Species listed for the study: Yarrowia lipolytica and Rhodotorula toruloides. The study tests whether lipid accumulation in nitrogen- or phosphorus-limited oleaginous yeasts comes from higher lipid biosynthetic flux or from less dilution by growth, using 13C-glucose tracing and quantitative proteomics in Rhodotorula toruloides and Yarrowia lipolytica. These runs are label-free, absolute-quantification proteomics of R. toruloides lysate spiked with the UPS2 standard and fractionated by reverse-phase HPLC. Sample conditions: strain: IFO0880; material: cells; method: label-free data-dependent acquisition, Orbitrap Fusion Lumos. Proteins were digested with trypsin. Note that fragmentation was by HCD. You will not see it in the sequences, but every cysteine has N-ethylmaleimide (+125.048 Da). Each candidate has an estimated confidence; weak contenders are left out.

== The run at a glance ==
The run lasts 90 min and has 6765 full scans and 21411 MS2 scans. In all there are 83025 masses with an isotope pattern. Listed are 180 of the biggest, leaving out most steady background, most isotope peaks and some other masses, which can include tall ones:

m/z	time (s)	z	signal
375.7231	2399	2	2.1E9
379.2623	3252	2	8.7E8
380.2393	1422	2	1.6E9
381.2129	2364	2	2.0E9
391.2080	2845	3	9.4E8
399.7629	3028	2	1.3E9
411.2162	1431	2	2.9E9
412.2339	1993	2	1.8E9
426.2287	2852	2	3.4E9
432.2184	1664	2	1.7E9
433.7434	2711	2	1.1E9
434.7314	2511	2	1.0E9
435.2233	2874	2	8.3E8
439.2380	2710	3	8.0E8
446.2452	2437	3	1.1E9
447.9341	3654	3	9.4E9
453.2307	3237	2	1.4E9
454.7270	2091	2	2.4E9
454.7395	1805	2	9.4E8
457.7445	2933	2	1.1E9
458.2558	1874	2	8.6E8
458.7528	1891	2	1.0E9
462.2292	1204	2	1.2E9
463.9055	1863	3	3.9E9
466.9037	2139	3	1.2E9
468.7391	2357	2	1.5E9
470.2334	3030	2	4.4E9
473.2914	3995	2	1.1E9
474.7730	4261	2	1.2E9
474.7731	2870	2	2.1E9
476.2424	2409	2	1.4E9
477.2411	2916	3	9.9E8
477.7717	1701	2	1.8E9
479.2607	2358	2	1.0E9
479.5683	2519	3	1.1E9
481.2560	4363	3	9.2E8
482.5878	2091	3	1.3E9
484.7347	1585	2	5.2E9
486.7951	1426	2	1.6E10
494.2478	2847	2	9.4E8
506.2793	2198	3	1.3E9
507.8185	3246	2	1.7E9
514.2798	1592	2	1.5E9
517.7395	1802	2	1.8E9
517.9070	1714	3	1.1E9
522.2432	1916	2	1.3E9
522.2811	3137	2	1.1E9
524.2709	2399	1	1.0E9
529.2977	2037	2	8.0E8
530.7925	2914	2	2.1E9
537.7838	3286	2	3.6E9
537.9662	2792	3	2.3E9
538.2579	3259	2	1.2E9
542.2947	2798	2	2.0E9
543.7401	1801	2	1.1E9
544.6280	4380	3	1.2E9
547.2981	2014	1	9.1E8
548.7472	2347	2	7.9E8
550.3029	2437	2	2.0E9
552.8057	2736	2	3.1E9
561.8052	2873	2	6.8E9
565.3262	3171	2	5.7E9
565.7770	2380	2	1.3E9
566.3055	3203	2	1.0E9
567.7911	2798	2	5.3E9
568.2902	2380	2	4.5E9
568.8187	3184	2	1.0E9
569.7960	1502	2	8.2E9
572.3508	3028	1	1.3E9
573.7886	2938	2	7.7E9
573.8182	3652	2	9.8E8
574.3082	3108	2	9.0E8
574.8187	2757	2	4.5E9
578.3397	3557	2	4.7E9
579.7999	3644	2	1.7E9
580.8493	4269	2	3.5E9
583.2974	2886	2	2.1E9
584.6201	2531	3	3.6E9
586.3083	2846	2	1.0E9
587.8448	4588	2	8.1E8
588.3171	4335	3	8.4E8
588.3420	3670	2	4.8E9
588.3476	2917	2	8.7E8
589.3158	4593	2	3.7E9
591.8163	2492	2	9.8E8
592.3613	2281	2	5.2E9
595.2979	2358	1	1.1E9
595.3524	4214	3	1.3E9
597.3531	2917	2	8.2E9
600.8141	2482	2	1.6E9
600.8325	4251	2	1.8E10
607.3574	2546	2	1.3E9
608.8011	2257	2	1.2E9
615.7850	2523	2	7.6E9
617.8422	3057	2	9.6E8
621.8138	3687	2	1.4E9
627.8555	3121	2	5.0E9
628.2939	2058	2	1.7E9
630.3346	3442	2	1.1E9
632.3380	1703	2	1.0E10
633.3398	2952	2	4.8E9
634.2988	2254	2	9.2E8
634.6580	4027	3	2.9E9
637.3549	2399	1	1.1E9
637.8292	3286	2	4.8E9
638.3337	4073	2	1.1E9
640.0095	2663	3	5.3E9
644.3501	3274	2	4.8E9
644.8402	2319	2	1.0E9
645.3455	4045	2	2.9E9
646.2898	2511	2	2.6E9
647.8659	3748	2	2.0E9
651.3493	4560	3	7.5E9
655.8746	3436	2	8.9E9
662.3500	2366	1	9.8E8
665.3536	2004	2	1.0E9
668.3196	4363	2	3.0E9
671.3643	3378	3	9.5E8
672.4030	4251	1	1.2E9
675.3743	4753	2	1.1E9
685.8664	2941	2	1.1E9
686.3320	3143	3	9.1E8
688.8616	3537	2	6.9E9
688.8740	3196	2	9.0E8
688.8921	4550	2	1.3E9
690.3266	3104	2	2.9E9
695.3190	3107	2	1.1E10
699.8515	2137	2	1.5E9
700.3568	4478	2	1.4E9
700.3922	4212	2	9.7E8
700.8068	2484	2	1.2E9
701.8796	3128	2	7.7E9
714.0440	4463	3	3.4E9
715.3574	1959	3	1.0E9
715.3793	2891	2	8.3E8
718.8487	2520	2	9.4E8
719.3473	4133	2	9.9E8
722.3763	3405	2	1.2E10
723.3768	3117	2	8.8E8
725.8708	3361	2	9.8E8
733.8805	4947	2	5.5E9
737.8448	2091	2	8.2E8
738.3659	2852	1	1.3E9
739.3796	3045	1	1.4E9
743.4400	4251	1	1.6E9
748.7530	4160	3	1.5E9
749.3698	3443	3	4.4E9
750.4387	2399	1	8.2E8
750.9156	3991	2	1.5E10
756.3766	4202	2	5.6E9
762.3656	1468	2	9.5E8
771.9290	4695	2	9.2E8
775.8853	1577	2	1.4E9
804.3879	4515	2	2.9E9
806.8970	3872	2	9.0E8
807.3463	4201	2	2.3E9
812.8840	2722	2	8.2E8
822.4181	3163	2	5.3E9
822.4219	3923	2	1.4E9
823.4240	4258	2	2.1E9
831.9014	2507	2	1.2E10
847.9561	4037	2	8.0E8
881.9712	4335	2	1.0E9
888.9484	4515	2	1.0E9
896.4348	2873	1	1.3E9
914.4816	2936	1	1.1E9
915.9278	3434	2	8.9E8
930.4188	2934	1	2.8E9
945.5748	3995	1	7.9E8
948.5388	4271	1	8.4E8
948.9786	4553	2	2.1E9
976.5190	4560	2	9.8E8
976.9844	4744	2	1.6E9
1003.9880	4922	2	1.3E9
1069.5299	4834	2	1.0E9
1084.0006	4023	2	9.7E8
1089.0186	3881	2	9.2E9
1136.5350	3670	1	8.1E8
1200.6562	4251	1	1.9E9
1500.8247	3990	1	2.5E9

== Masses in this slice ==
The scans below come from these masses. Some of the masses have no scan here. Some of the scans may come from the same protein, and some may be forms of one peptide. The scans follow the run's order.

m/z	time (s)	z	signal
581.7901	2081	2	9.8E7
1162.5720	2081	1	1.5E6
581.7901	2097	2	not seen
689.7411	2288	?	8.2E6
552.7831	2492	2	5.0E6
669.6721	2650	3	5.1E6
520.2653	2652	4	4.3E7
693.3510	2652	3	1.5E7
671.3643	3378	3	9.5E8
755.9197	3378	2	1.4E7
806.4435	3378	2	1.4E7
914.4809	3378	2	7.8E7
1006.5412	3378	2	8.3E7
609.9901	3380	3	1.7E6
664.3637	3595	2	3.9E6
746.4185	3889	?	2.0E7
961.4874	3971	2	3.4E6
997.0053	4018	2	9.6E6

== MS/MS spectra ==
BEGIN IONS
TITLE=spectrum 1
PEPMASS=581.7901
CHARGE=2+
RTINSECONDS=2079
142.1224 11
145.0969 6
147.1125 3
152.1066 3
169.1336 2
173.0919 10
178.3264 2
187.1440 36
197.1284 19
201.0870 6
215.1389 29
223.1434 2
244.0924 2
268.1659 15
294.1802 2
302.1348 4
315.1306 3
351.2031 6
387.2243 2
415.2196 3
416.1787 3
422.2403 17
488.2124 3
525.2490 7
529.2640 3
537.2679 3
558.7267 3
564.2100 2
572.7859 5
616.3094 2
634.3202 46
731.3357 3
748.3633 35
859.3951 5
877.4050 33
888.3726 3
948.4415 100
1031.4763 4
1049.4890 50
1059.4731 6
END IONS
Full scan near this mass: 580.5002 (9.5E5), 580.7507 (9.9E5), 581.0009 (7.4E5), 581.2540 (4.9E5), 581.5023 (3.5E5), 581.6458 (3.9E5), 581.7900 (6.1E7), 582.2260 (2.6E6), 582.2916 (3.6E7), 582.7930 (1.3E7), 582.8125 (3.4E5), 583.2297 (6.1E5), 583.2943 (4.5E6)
Peptide: ITAENPDAGFK
Match probability: 99%
Alternatives: none
Source protein: Acetyl-CoA carboxylase (FGENESH: predicted gene_1.238, A0A0K3C6V6)
Explained peaks: y1 147.11, y2 294.18, y3 351.20, y4 422.24, y5 537.27, y6 634.32, y7 748.36, y8 877.41, y9 948.44, y10 1049.49, y10++ 525.25, b2 215.14, b4 415.22, b5 529.26, y6-H2O 616.31, y7-NH3 731.34, y8-H2O 859.40, y10-H2O 1031.48, b2-H2O 197.13, b3-H2O 268.17, a2 187.14, a4 387.22, precursor-H2O++ 572.79, internal TA-CO 145.10, internal TA 173.09, internal AE 201.09, internal EN 244.09, internal TAE 302.13, internal AEN 315.13, internal TAEN 416.18, internal PDAGF 488.21

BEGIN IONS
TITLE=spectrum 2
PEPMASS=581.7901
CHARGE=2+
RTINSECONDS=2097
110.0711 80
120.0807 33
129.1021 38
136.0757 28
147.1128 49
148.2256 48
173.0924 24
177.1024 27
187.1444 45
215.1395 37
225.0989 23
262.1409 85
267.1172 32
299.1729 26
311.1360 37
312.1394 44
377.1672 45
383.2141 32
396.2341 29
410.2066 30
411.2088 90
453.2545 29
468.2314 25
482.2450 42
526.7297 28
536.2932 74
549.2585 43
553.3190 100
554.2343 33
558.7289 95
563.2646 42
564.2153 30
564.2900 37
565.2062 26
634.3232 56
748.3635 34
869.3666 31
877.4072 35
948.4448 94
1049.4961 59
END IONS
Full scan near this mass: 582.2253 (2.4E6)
Same precursor as scan 1 and at about the same time. Recurring here: scan 1's b2, y1, y6, y7, y8, y9 and y10.
Peptide: ITAENPDAGFK
Match probability: 99%
Alternatives: none
Source protein: Acetyl-CoA carboxylase (FGENESH: predicted gene_1.238, A0A0K3C6V6)
Explained peaks: y1 147.11, y6 634.32, y7 748.36, y8 877.41, y9 948.44, y10 1049.50, b2 215.14, y1-H2O 129.10, a2 187.14, imm F 120.08

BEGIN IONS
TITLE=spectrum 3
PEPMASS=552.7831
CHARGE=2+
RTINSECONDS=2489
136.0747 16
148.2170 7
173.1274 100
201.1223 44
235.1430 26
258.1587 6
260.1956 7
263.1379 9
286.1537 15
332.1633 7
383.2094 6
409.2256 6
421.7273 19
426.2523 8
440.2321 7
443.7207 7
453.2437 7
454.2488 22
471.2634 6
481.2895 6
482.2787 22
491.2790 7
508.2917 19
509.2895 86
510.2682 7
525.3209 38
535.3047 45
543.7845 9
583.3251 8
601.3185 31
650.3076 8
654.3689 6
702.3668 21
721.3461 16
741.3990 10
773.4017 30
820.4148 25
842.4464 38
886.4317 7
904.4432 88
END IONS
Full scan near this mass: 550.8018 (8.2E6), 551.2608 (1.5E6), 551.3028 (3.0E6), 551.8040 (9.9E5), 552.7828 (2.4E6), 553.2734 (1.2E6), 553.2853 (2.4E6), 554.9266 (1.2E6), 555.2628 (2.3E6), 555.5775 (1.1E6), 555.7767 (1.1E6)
Peptide: TVMATPEDLK
Match probability: 99%
Alternatives: none
Source protein: Acetyl-CoA carboxylase (FGENESH: predicted gene_1.238, A0A0K3C6V6)
Explained peaks: y2 260.20, y5 601.32, y6 702.37, y7 773.40, y8 904.44, b2 201.12, b3 332.16, y8-H2O 886.43, y8-H2O++ 443.72, a2 173.13

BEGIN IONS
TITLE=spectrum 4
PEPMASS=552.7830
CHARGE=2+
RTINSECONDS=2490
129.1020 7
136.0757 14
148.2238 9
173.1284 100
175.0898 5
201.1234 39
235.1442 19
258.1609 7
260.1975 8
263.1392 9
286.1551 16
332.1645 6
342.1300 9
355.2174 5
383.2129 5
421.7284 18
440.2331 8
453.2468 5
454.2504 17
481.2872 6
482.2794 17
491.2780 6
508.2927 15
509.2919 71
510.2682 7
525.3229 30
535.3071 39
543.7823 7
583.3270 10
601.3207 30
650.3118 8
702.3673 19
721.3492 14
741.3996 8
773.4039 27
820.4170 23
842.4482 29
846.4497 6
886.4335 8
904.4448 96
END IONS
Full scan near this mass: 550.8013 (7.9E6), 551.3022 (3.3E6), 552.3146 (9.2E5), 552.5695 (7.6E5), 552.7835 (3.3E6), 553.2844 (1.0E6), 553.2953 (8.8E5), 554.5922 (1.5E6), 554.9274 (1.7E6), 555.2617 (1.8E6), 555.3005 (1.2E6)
The same precursor as scan 3 and at about the same time. Shared peaks include that scan's b2, b3, y2, y5, y6, y7 and y8.
Peptide: TVMATPEDLK
Match probability: 99%
Alternatives: none
Source protein: Acetyl-CoA carboxylase (FGENESH: predicted gene_1.238, A0A0K3C6V6)
Explained peaks: y2 260.20, y5 601.32, y6 702.37, y7 773.40, y8 904.44, b2 201.12, b3 332.16, y1-H2O 129.10, y8-H2O 886.43, a2 173.13, precursor-H2O++ 543.78, internal PED 342.13

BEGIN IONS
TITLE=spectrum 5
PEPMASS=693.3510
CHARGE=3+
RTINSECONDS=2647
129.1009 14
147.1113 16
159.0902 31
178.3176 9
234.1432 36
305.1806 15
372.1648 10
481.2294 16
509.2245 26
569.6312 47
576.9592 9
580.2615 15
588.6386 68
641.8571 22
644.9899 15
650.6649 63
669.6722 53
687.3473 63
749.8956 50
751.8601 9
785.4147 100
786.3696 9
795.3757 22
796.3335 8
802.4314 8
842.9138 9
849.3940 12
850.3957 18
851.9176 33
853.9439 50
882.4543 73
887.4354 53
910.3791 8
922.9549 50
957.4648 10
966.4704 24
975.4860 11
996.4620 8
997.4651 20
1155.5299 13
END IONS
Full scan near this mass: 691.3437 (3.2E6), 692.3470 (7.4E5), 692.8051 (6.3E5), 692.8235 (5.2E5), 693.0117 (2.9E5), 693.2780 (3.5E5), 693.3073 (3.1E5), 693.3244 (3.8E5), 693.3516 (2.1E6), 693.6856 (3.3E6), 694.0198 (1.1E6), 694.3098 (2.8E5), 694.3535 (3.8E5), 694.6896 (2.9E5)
Peptide: AGWGHASENPRLPESLAASK
Match probability: 99%
Alternatives: none
Source protein: Acetyl-CoA carboxylase (FGENESH: predicted gene_1.238, A0A0K3C6V6)
Explained peaks: y1 147.11, y2 234.14, y3 305.18, y8 802.43, y12++ 641.86, y14++ 749.90, y15++ 785.41, y16++ 853.94, y17++ 882.45, y17+++ 588.64, y18++ 975.49, y18+++ 650.66, y19+++ 669.67, b4 372.16, b5 509.22, b6 580.26, b8 796.33, b9 910.38, b14++ 751.86, b15++ 795.38, b16++ 851.92, b17++ 887.44, b18++ 922.95, b19++ 966.47, y1-H2O 129.10, b15-H2O++ 786.37, b16-H2O++ 842.91, b19-H2O++ 957.46, a5 481.23, imm W 159.09

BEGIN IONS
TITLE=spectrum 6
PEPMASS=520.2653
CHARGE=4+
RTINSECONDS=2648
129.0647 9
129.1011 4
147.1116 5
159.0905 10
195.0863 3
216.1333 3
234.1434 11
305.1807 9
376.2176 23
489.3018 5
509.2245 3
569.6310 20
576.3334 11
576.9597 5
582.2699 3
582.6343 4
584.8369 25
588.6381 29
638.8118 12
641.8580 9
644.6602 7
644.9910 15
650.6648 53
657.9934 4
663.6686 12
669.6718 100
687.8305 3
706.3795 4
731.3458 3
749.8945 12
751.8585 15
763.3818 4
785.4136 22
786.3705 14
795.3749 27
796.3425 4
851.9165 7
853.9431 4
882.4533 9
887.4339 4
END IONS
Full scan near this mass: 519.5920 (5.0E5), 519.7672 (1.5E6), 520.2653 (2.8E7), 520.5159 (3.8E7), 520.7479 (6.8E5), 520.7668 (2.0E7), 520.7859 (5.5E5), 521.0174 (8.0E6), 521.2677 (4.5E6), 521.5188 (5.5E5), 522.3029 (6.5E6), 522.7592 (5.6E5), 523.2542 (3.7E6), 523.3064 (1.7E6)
Same neutral mass as scan 5, at another charge and at about the same time. Shared peaks include scan 5's y12++, y14++, y15++, y16++, y17++, y17+++, y18+++ and y19+++.
Peptide: AGWGHASENPRLPESLAASK
Match probability: 99%
Alternatives: none
Source protein: Acetyl-CoA carboxylase (FGENESH: predicted gene_1.238, A0A0K3C6V6)
Explained peaks: y1 147.11, y2 234.14, y3 305.18, y4 376.22, y5 489.30, y6 576.33, y11++ 584.84, y12++ 641.86, y13++ 706.38, y14++ 749.89, y15++ 785.41, y16++ 853.94, y16+++ 569.63, y17++ 882.45, y17+++ 588.64, y18+++ 650.66, y19+++ 669.67, b2 129.06, b5 509.22, b8 796.34, b11++ 582.27, b12++ 638.81, b14++ 751.86, b15++ 795.37, b16++ 851.92, b17++ 887.43, y1-H2O 129.10, y2-H2O 216.13, b15-H2O++ 786.37, internal GH 195.09, imm W 159.09

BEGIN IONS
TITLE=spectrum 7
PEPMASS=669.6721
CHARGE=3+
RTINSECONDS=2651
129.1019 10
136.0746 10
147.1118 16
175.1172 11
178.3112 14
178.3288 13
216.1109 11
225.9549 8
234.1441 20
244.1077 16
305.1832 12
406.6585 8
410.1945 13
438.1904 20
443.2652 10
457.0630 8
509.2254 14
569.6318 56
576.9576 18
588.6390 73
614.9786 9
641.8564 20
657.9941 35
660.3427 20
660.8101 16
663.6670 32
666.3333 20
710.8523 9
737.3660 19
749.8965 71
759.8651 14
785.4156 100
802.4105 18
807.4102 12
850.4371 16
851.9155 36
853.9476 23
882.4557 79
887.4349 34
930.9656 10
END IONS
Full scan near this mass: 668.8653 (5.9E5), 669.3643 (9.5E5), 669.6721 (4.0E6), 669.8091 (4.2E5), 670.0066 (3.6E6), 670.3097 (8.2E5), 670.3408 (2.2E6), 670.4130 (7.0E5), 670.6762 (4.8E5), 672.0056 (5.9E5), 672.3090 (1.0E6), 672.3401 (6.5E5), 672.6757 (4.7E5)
Against scan 5, the neutral mass is about 71.04 Da lighter. Recurring here: that scan's y2, y3, y12++, y14++, y15++, y16++, y17++ and y17+++. Moved by the same mass, divided by the ion's charge: that scan's b5 to 438.19 (b4 here), b6 to 509.23 (b5 here), b15++ to 759.87 (b14++ here), b17++ to 851.92 (b16++ here), b18++ to 887.43 (b17++ here).
Peptide: GWGHASENPRLPESLAASK
Match probability: 99%
Alternatives: none
Source protein: Acetyl-CoA carboxylase (FGENESH: predicted gene_1.238, A0A0K3C6V6)
Explained peaks: y1 147.11, y2 234.14, y3 305.18, y12++ 641.86, y14++ 749.90, y15++ 785.42, y16++ 853.95, y16+++ 569.63, y17++ 882.46, y17+++ 588.64, b2 244.11, b4 438.19, b5 509.23, b14++ 759.87, b16++ 851.92, b17++ 887.43, b18++ 930.97, y1-H2O 129.10, b15-H2O++ 807.41, a2 216.11, a4 410.19, precursor-H2O+++ 663.67

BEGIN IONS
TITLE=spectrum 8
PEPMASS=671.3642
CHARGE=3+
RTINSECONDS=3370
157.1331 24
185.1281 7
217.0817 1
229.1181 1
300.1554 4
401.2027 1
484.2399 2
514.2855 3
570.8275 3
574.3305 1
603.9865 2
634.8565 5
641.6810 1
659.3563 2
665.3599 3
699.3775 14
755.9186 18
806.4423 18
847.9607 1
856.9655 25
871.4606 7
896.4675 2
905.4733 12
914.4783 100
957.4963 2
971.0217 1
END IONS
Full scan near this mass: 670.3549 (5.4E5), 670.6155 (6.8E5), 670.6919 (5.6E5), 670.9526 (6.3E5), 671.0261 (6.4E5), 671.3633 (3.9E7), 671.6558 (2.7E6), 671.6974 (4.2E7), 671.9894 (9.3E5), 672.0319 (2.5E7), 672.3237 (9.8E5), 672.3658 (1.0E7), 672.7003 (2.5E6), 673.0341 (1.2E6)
Peptide: AIDTTLEQLRPAEAQTVR
Match probability: 99%
Alternatives: none
Source protein: Acetyl-CoA carboxylase (FGENESH: predicted gene_1.238, A0A0K3C6V6)
Explained peaks: y5 574.33, y8 871.46, y9++ 514.29, y10++ 570.83, y11++ 634.86, y12++ 699.38, y13++ 755.92, y14++ 806.44, y15++ 856.97, y16++ 914.48, y17++ 971.02, b2 185.13, b3 300.16, b4 401.20, y15-H2O++ 847.96, y16-H2O++ 905.47, b5-H2O 484.24, a2 157.13, precursor-H2O+++ 665.36, internal DT 217.08, internal ID 229.12

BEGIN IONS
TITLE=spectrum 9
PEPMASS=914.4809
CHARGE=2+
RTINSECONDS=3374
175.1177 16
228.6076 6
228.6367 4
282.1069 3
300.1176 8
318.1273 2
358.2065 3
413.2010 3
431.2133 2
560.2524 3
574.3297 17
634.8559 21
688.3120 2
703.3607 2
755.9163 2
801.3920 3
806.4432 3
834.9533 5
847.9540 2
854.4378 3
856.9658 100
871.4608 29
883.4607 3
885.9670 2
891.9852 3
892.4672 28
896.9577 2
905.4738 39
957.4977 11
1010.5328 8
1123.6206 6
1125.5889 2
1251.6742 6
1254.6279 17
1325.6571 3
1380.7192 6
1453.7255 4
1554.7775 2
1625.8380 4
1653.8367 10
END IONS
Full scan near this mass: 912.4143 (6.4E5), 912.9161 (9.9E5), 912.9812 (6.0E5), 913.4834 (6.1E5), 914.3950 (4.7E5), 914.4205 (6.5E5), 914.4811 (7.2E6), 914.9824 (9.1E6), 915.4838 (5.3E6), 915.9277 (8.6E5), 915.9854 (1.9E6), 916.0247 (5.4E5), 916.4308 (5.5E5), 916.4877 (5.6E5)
Compared with scan 8, this peptide measures about 184.12 Da lighter. The two peak together, so the shorter may have broken off the longer in the ion source. Shared peaks include that scan's y5, y8, y11++, y13++, y14++ and y15++.
Peptide: DTTLEQLRPAEAQTVR
Match probability: 99%
Alternatives: none
Source protein: Acetyl-CoA carboxylase (FGENESH: predicted gene_1.238, A0A0K3C6V6)
Explained peaks: y1 175.12, y5 574.33, y8 871.46, y11++ 634.86, y13++ 755.92, y14++ 806.44, y15++ 856.97, b3 318.13, b4 431.21, b5 560.25, b6 688.31, b7 801.39, b8 957.50, b10 1125.59, b11 1254.63, b12 1325.66, b13 1453.73, b14 1554.78, b15 1653.84, y3-NH3 358.21, y8-NH3 854.44, y9-NH3 1010.53, y10-NH3 1123.62, y11-NH3 1251.67, y12-NH3 1380.72, y15-H2O++ 847.95, b3-H2O 300.12, b4-H2O 413.20, a15 1625.84, precursor-H2O++ 905.47

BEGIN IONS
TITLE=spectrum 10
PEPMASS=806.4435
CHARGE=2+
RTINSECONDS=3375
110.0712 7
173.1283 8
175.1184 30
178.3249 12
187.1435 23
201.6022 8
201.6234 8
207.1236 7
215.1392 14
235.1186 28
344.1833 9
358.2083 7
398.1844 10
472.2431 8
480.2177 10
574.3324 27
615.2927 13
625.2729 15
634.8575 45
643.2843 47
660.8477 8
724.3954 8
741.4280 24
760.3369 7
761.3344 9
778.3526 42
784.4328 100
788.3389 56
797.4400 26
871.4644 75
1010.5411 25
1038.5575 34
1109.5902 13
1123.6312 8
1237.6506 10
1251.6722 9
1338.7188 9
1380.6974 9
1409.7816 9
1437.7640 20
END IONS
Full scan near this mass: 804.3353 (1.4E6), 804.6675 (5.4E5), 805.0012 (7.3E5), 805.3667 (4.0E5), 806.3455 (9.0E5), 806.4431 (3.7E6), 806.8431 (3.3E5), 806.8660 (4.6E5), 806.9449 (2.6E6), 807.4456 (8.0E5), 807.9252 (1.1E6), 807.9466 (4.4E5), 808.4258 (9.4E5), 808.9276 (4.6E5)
Compared with scan 9, the neutral mass is about 216.07 Da lighter. The two peak together, so the shorter may have broken off the longer in the ion source. Recurring here: that scan's y1, y5, y8 and y11++. Shifted by that mass: scan 9's b4 to 215.14 (b2 here), b5 to 344.18 (b3 here), b6 to 472.24 (b4 here), b8 to 741.43 (b6 here), b11 to 1038.56 (b9 here).
Peptide: TLEQLRPAEAQTVR
Match probability: 99%
Alternatives: none
Source protein: Acetyl-CoA carboxylase (FGENESH: predicted gene_1.238, A0A0K3C6V6)
Explained peaks: y1 175.12, y5 574.33, y8 871.46, y11++ 634.86, b2 215.14, b3 344.18, b4 472.24, b6 741.43, b9 1038.56, b10 1109.59, b11 1237.65, b12 1338.72, b13 1437.76, y3-NH3 358.21, y9-NH3 1010.54, y10-NH3 1123.63, y11-NH3 1251.67, y12-NH3 1380.70, b6-NH3 724.40, b12-H2O++ 660.85, a2 187.14, a13 1409.78, precursor-H2O++ 797.44

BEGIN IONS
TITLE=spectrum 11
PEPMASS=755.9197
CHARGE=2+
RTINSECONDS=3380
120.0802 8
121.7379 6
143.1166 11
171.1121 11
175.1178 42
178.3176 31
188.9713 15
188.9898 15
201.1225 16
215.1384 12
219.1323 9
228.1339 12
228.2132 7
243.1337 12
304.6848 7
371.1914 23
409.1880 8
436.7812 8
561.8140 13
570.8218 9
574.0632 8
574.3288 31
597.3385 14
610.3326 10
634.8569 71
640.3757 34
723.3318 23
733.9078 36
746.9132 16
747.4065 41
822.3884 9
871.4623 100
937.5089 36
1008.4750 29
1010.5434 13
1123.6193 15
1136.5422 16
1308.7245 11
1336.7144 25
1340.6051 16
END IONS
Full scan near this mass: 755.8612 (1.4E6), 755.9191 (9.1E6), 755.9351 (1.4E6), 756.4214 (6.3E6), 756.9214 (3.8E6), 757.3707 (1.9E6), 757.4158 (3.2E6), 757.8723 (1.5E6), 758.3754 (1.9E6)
Compared with scan 10, this peptide measures about 101.05 Da lighter. The two peak together, so the shorter may have broken off the longer in the ion source. Recurring here: scan 10's y1, y5, y8 and y11++. Shifted by that mass: that scan's b3 to 243.13 (b2 here), b4 to 371.19 (b3 here), b6 to 640.38 (b5 here), b9 to 937.51 (b8 here), b13 to 1336.71 (b12 here).
Peptide: LEQLRPAEAQTVR
Match probability: 85%
Alternatives: none
Source protein: Acetyl-CoA carboxylase (FGENESH: predicted gene_1.238, A0A0K3C6V6)
Explained peaks: y1 175.12, y5 574.33, y8 871.46, y10++ 570.82, y11++ 634.86, b2 243.13, b3 371.19, b5 640.38, b8 937.51, b12 1336.71, y9-NH3 1010.54, y10-NH3 1123.62, y10-H2O++ 561.81, a2 215.14, a12 1308.72, precursor-H2O++ 746.91, precursor-NH3++ 747.41, internal TV 201.12

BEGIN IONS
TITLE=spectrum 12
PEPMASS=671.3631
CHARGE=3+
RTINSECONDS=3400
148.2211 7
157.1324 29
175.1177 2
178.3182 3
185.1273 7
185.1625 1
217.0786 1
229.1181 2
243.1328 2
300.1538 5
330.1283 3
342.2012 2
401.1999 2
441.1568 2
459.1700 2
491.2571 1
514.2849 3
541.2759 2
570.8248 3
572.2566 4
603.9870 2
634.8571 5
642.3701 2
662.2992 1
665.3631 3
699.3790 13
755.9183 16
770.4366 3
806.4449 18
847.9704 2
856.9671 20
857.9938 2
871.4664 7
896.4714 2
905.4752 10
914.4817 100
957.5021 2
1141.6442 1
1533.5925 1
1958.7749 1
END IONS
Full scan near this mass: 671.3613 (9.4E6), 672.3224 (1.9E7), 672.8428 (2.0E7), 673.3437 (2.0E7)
Same precursor as scan 8 and at about the same time. Recurring here: that scan's y9++, y10++, y11++, y12++, y13++, y14++, y15++ and y16++.
Peptide: AIDTTLEQLRPAEAQTVR
Match probability: 99%
Alternatives: none
Source protein: Acetyl-CoA carboxylase (FGENESH: predicted gene_1.238, A0A0K3C6V6)
Explained peaks: y1 175.12, y8 871.47, y9++ 514.28, y10++ 570.82, y11++ 634.86, y12++ 699.38, y13++ 755.92, y14++ 806.44, y15++ 856.97, y16++ 914.48, b2 185.13, b3 300.15, b4 401.20, y15-H2O++ 847.97, y16-H2O++ 905.48, a2 157.13, precursor-H2O+++ 665.36, internal ID 229.12, internal LE 243.13

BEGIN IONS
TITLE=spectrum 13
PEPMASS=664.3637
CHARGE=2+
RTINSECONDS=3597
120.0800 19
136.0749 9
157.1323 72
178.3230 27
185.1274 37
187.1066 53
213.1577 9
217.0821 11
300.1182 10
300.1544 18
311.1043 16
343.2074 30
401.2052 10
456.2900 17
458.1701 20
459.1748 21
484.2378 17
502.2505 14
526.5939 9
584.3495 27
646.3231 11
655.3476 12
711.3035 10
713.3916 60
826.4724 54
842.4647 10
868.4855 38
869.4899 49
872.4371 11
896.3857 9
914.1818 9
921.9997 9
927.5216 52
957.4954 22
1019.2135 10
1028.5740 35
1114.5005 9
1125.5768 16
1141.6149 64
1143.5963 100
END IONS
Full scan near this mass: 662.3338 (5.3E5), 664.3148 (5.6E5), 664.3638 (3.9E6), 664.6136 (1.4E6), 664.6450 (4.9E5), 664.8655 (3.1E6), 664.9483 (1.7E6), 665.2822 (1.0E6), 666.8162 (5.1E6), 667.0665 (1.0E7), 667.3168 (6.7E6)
Compared with scan 12, the neutral mass is about 684.35 Da lighter. The peaks in common include that scan's b2, b3 and b4. Moved by the same mass: that scan's y8 to 187.11 (y2 here).
Peptide: AIDTTLEQLRPA
Match probability: 99%
Alternatives: none
Source protein: Acetyl-CoA carboxylase (FGENESH: predicted gene_1.238, A0A0K3C6V6)
Explained peaks: y2 187.11, y3 343.21, y4 456.29, y5 584.35, y6 713.39, y7 826.47, y8 927.52, y9 1028.57, y10 1143.60, b2 185.13, b3 300.15, b4 401.21, b5 502.25, b8 872.44, b10 1141.61, y10-H2O 1125.58, b5-H2O 484.24, a2 157.13, internal DT 217.08

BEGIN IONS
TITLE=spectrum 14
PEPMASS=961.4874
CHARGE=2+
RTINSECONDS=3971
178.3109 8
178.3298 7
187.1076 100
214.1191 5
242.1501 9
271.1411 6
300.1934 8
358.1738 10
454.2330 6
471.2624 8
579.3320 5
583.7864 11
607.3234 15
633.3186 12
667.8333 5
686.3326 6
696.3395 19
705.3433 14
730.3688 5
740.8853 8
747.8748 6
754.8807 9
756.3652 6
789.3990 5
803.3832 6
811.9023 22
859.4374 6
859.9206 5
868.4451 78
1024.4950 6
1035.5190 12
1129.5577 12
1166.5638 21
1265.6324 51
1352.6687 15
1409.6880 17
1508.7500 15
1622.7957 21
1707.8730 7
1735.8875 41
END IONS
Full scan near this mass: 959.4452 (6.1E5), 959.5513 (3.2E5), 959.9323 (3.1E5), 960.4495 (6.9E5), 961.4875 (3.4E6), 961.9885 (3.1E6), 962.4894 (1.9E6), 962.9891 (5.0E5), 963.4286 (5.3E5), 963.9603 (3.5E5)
Peptide: LQVEHPTTEMVSGVNLPA
Match probability: 99%
Alternatives: none
Source protein: Acetyl-CoA carboxylase (FGENESH: predicted gene_1.238, A0A0K3C6V6)
Explained peaks: y2 187.11, y3 300.19, b2 242.15, b5 607.32, b9 1035.52, b10 1166.56, b10++ 583.79, b11 1265.63, b11++ 633.32, b12 1352.67, b13 1409.69, b13++ 705.34, b14 1508.75, b14++ 754.88, b15 1622.80, b15++ 811.90, b16 1735.89, b16++ 868.45, b12-H2O++ 667.83, b13-H2O++ 696.34, b15-NH3++ 803.38, b16-H2O++ 859.44, b16-NH3++ 859.92, a5 579.33, internal VN 214.12, internal GVN 271.14, internal SGVN 358.17

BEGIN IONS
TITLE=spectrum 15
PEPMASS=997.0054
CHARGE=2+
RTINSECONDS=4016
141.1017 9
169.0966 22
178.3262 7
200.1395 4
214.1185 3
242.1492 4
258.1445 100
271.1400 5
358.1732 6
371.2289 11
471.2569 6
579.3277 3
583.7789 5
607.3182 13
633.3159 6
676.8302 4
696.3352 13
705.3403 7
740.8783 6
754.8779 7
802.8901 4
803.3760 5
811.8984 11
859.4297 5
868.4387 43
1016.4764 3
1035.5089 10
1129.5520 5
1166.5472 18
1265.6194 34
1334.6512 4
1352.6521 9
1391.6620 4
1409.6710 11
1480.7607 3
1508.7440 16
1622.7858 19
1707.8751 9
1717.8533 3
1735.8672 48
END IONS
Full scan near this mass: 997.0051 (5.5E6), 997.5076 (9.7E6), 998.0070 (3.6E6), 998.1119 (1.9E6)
Compared with scan 14, this peptide measures about 71.04 Da heavier. Recurring here: scan 14's b13, b13++, b14, b14++, b15, b15++, b16 and b16++. Shifted by that mass: that scan's y2 to 258.14 (y3 here), y3 to 371.23 (y4 here).
Peptide: LQVEHPTTEMVSGVNLPAA
Match probability: 99%
Alternatives: none
Source protein: Acetyl-CoA carboxylase (FGENESH: predicted gene_1.238, A0A0K3C6V6)
Explained peaks: y3 258.14, y4 371.23, b2 242.15, b5 607.32, b9 1035.51, b10 1166.55, b10++ 583.78, b11 1265.62, b11++ 633.32, b12 1352.65, b12++ 676.83, b13 1409.67, b13++ 705.34, b14 1508.74, b14++ 754.88, b15 1622.79, b15++ 811.90, b16 1735.87, b16++ 868.44, b12-H2O 1334.65, b13-H2O 1391.66, b13-H2O++ 696.34, b15-H2O++ 802.89, b15-NH3++ 803.38, b16-H2O 1717.85, b16-H2O++ 859.43, a5 579.33, a16 1707.88, internal PA-CO 141.10, internal PA 169.10, internal VN 214.12, internal GVN 271.14, internal SGVN 358.17

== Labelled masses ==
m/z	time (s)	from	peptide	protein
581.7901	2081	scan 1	ITAENPDAGFK	Acetyl-CoA carboxylase (A0A0K3C6V6)
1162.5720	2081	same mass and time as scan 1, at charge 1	ITAENPDAGFK	Acetyl-CoA carboxylase (A0A0K3C6V6)
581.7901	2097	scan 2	ITAENPDAGFK	Acetyl-CoA carboxylase (A0A0K3C6V6)
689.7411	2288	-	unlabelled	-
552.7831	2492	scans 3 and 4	TVMATPEDLK	Acetyl-CoA carboxylase (A0A0K3C6V6)
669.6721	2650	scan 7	GWGHASENPRLPESLAASK	Acetyl-CoA carboxylase (A0A0K3C6V6)
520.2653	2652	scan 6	AGWGHASENPRLPESLAASK	Acetyl-CoA carboxylase (A0A0K3C6V6)
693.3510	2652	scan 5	AGWGHASENPRLPESLAASK	Acetyl-CoA carboxylase (A0A0K3C6V6)
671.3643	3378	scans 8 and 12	AIDTTLEQLRPAEAQTVR	Acetyl-CoA carboxylase (A0A0K3C6V6)
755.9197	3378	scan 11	LEQLRPAEAQTVR	Acetyl-CoA carboxylase (A0A0K3C6V6)
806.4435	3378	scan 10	TLEQLRPAEAQTVR	Acetyl-CoA carboxylase (A0A0K3C6V6)
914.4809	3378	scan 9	DTTLEQLRPAEAQTVR	Acetyl-CoA carboxylase (A0A0K3C6V6)
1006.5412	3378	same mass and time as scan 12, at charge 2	AIDTTLEQLRPAEAQTVR	Acetyl-CoA carboxylase (A0A0K3C6V6)
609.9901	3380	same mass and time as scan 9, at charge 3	DTTLEQLRPAEAQTVR	Acetyl-CoA carboxylase (A0A0K3C6V6)
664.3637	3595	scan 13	AIDTTLEQLRPA	Acetyl-CoA carboxylase (A0A0K3C6V6)
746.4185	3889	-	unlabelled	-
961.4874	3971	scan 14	LQVEHPTTEMVSGVNLPA	Acetyl-CoA carboxylase (A0A0K3C6V6)
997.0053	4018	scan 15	LQVEHPTTEMVSGVNLPAA	Acetyl-CoA carboxylase (A0A0K3C6V6)

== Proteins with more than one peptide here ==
- Scans 1, 2, 3, 4, 5, 6, 7, 8, 9, 10, 11, 12, 13, 14 and 15: 11 peptides of Acetyl-CoA carboxylase (FGENESH: predicted gene_1.238, A0A0K3C6V6). These scans cover residues 96-105, 149-168, 384-402, 459-469 and 884-901 of its 2233 residues.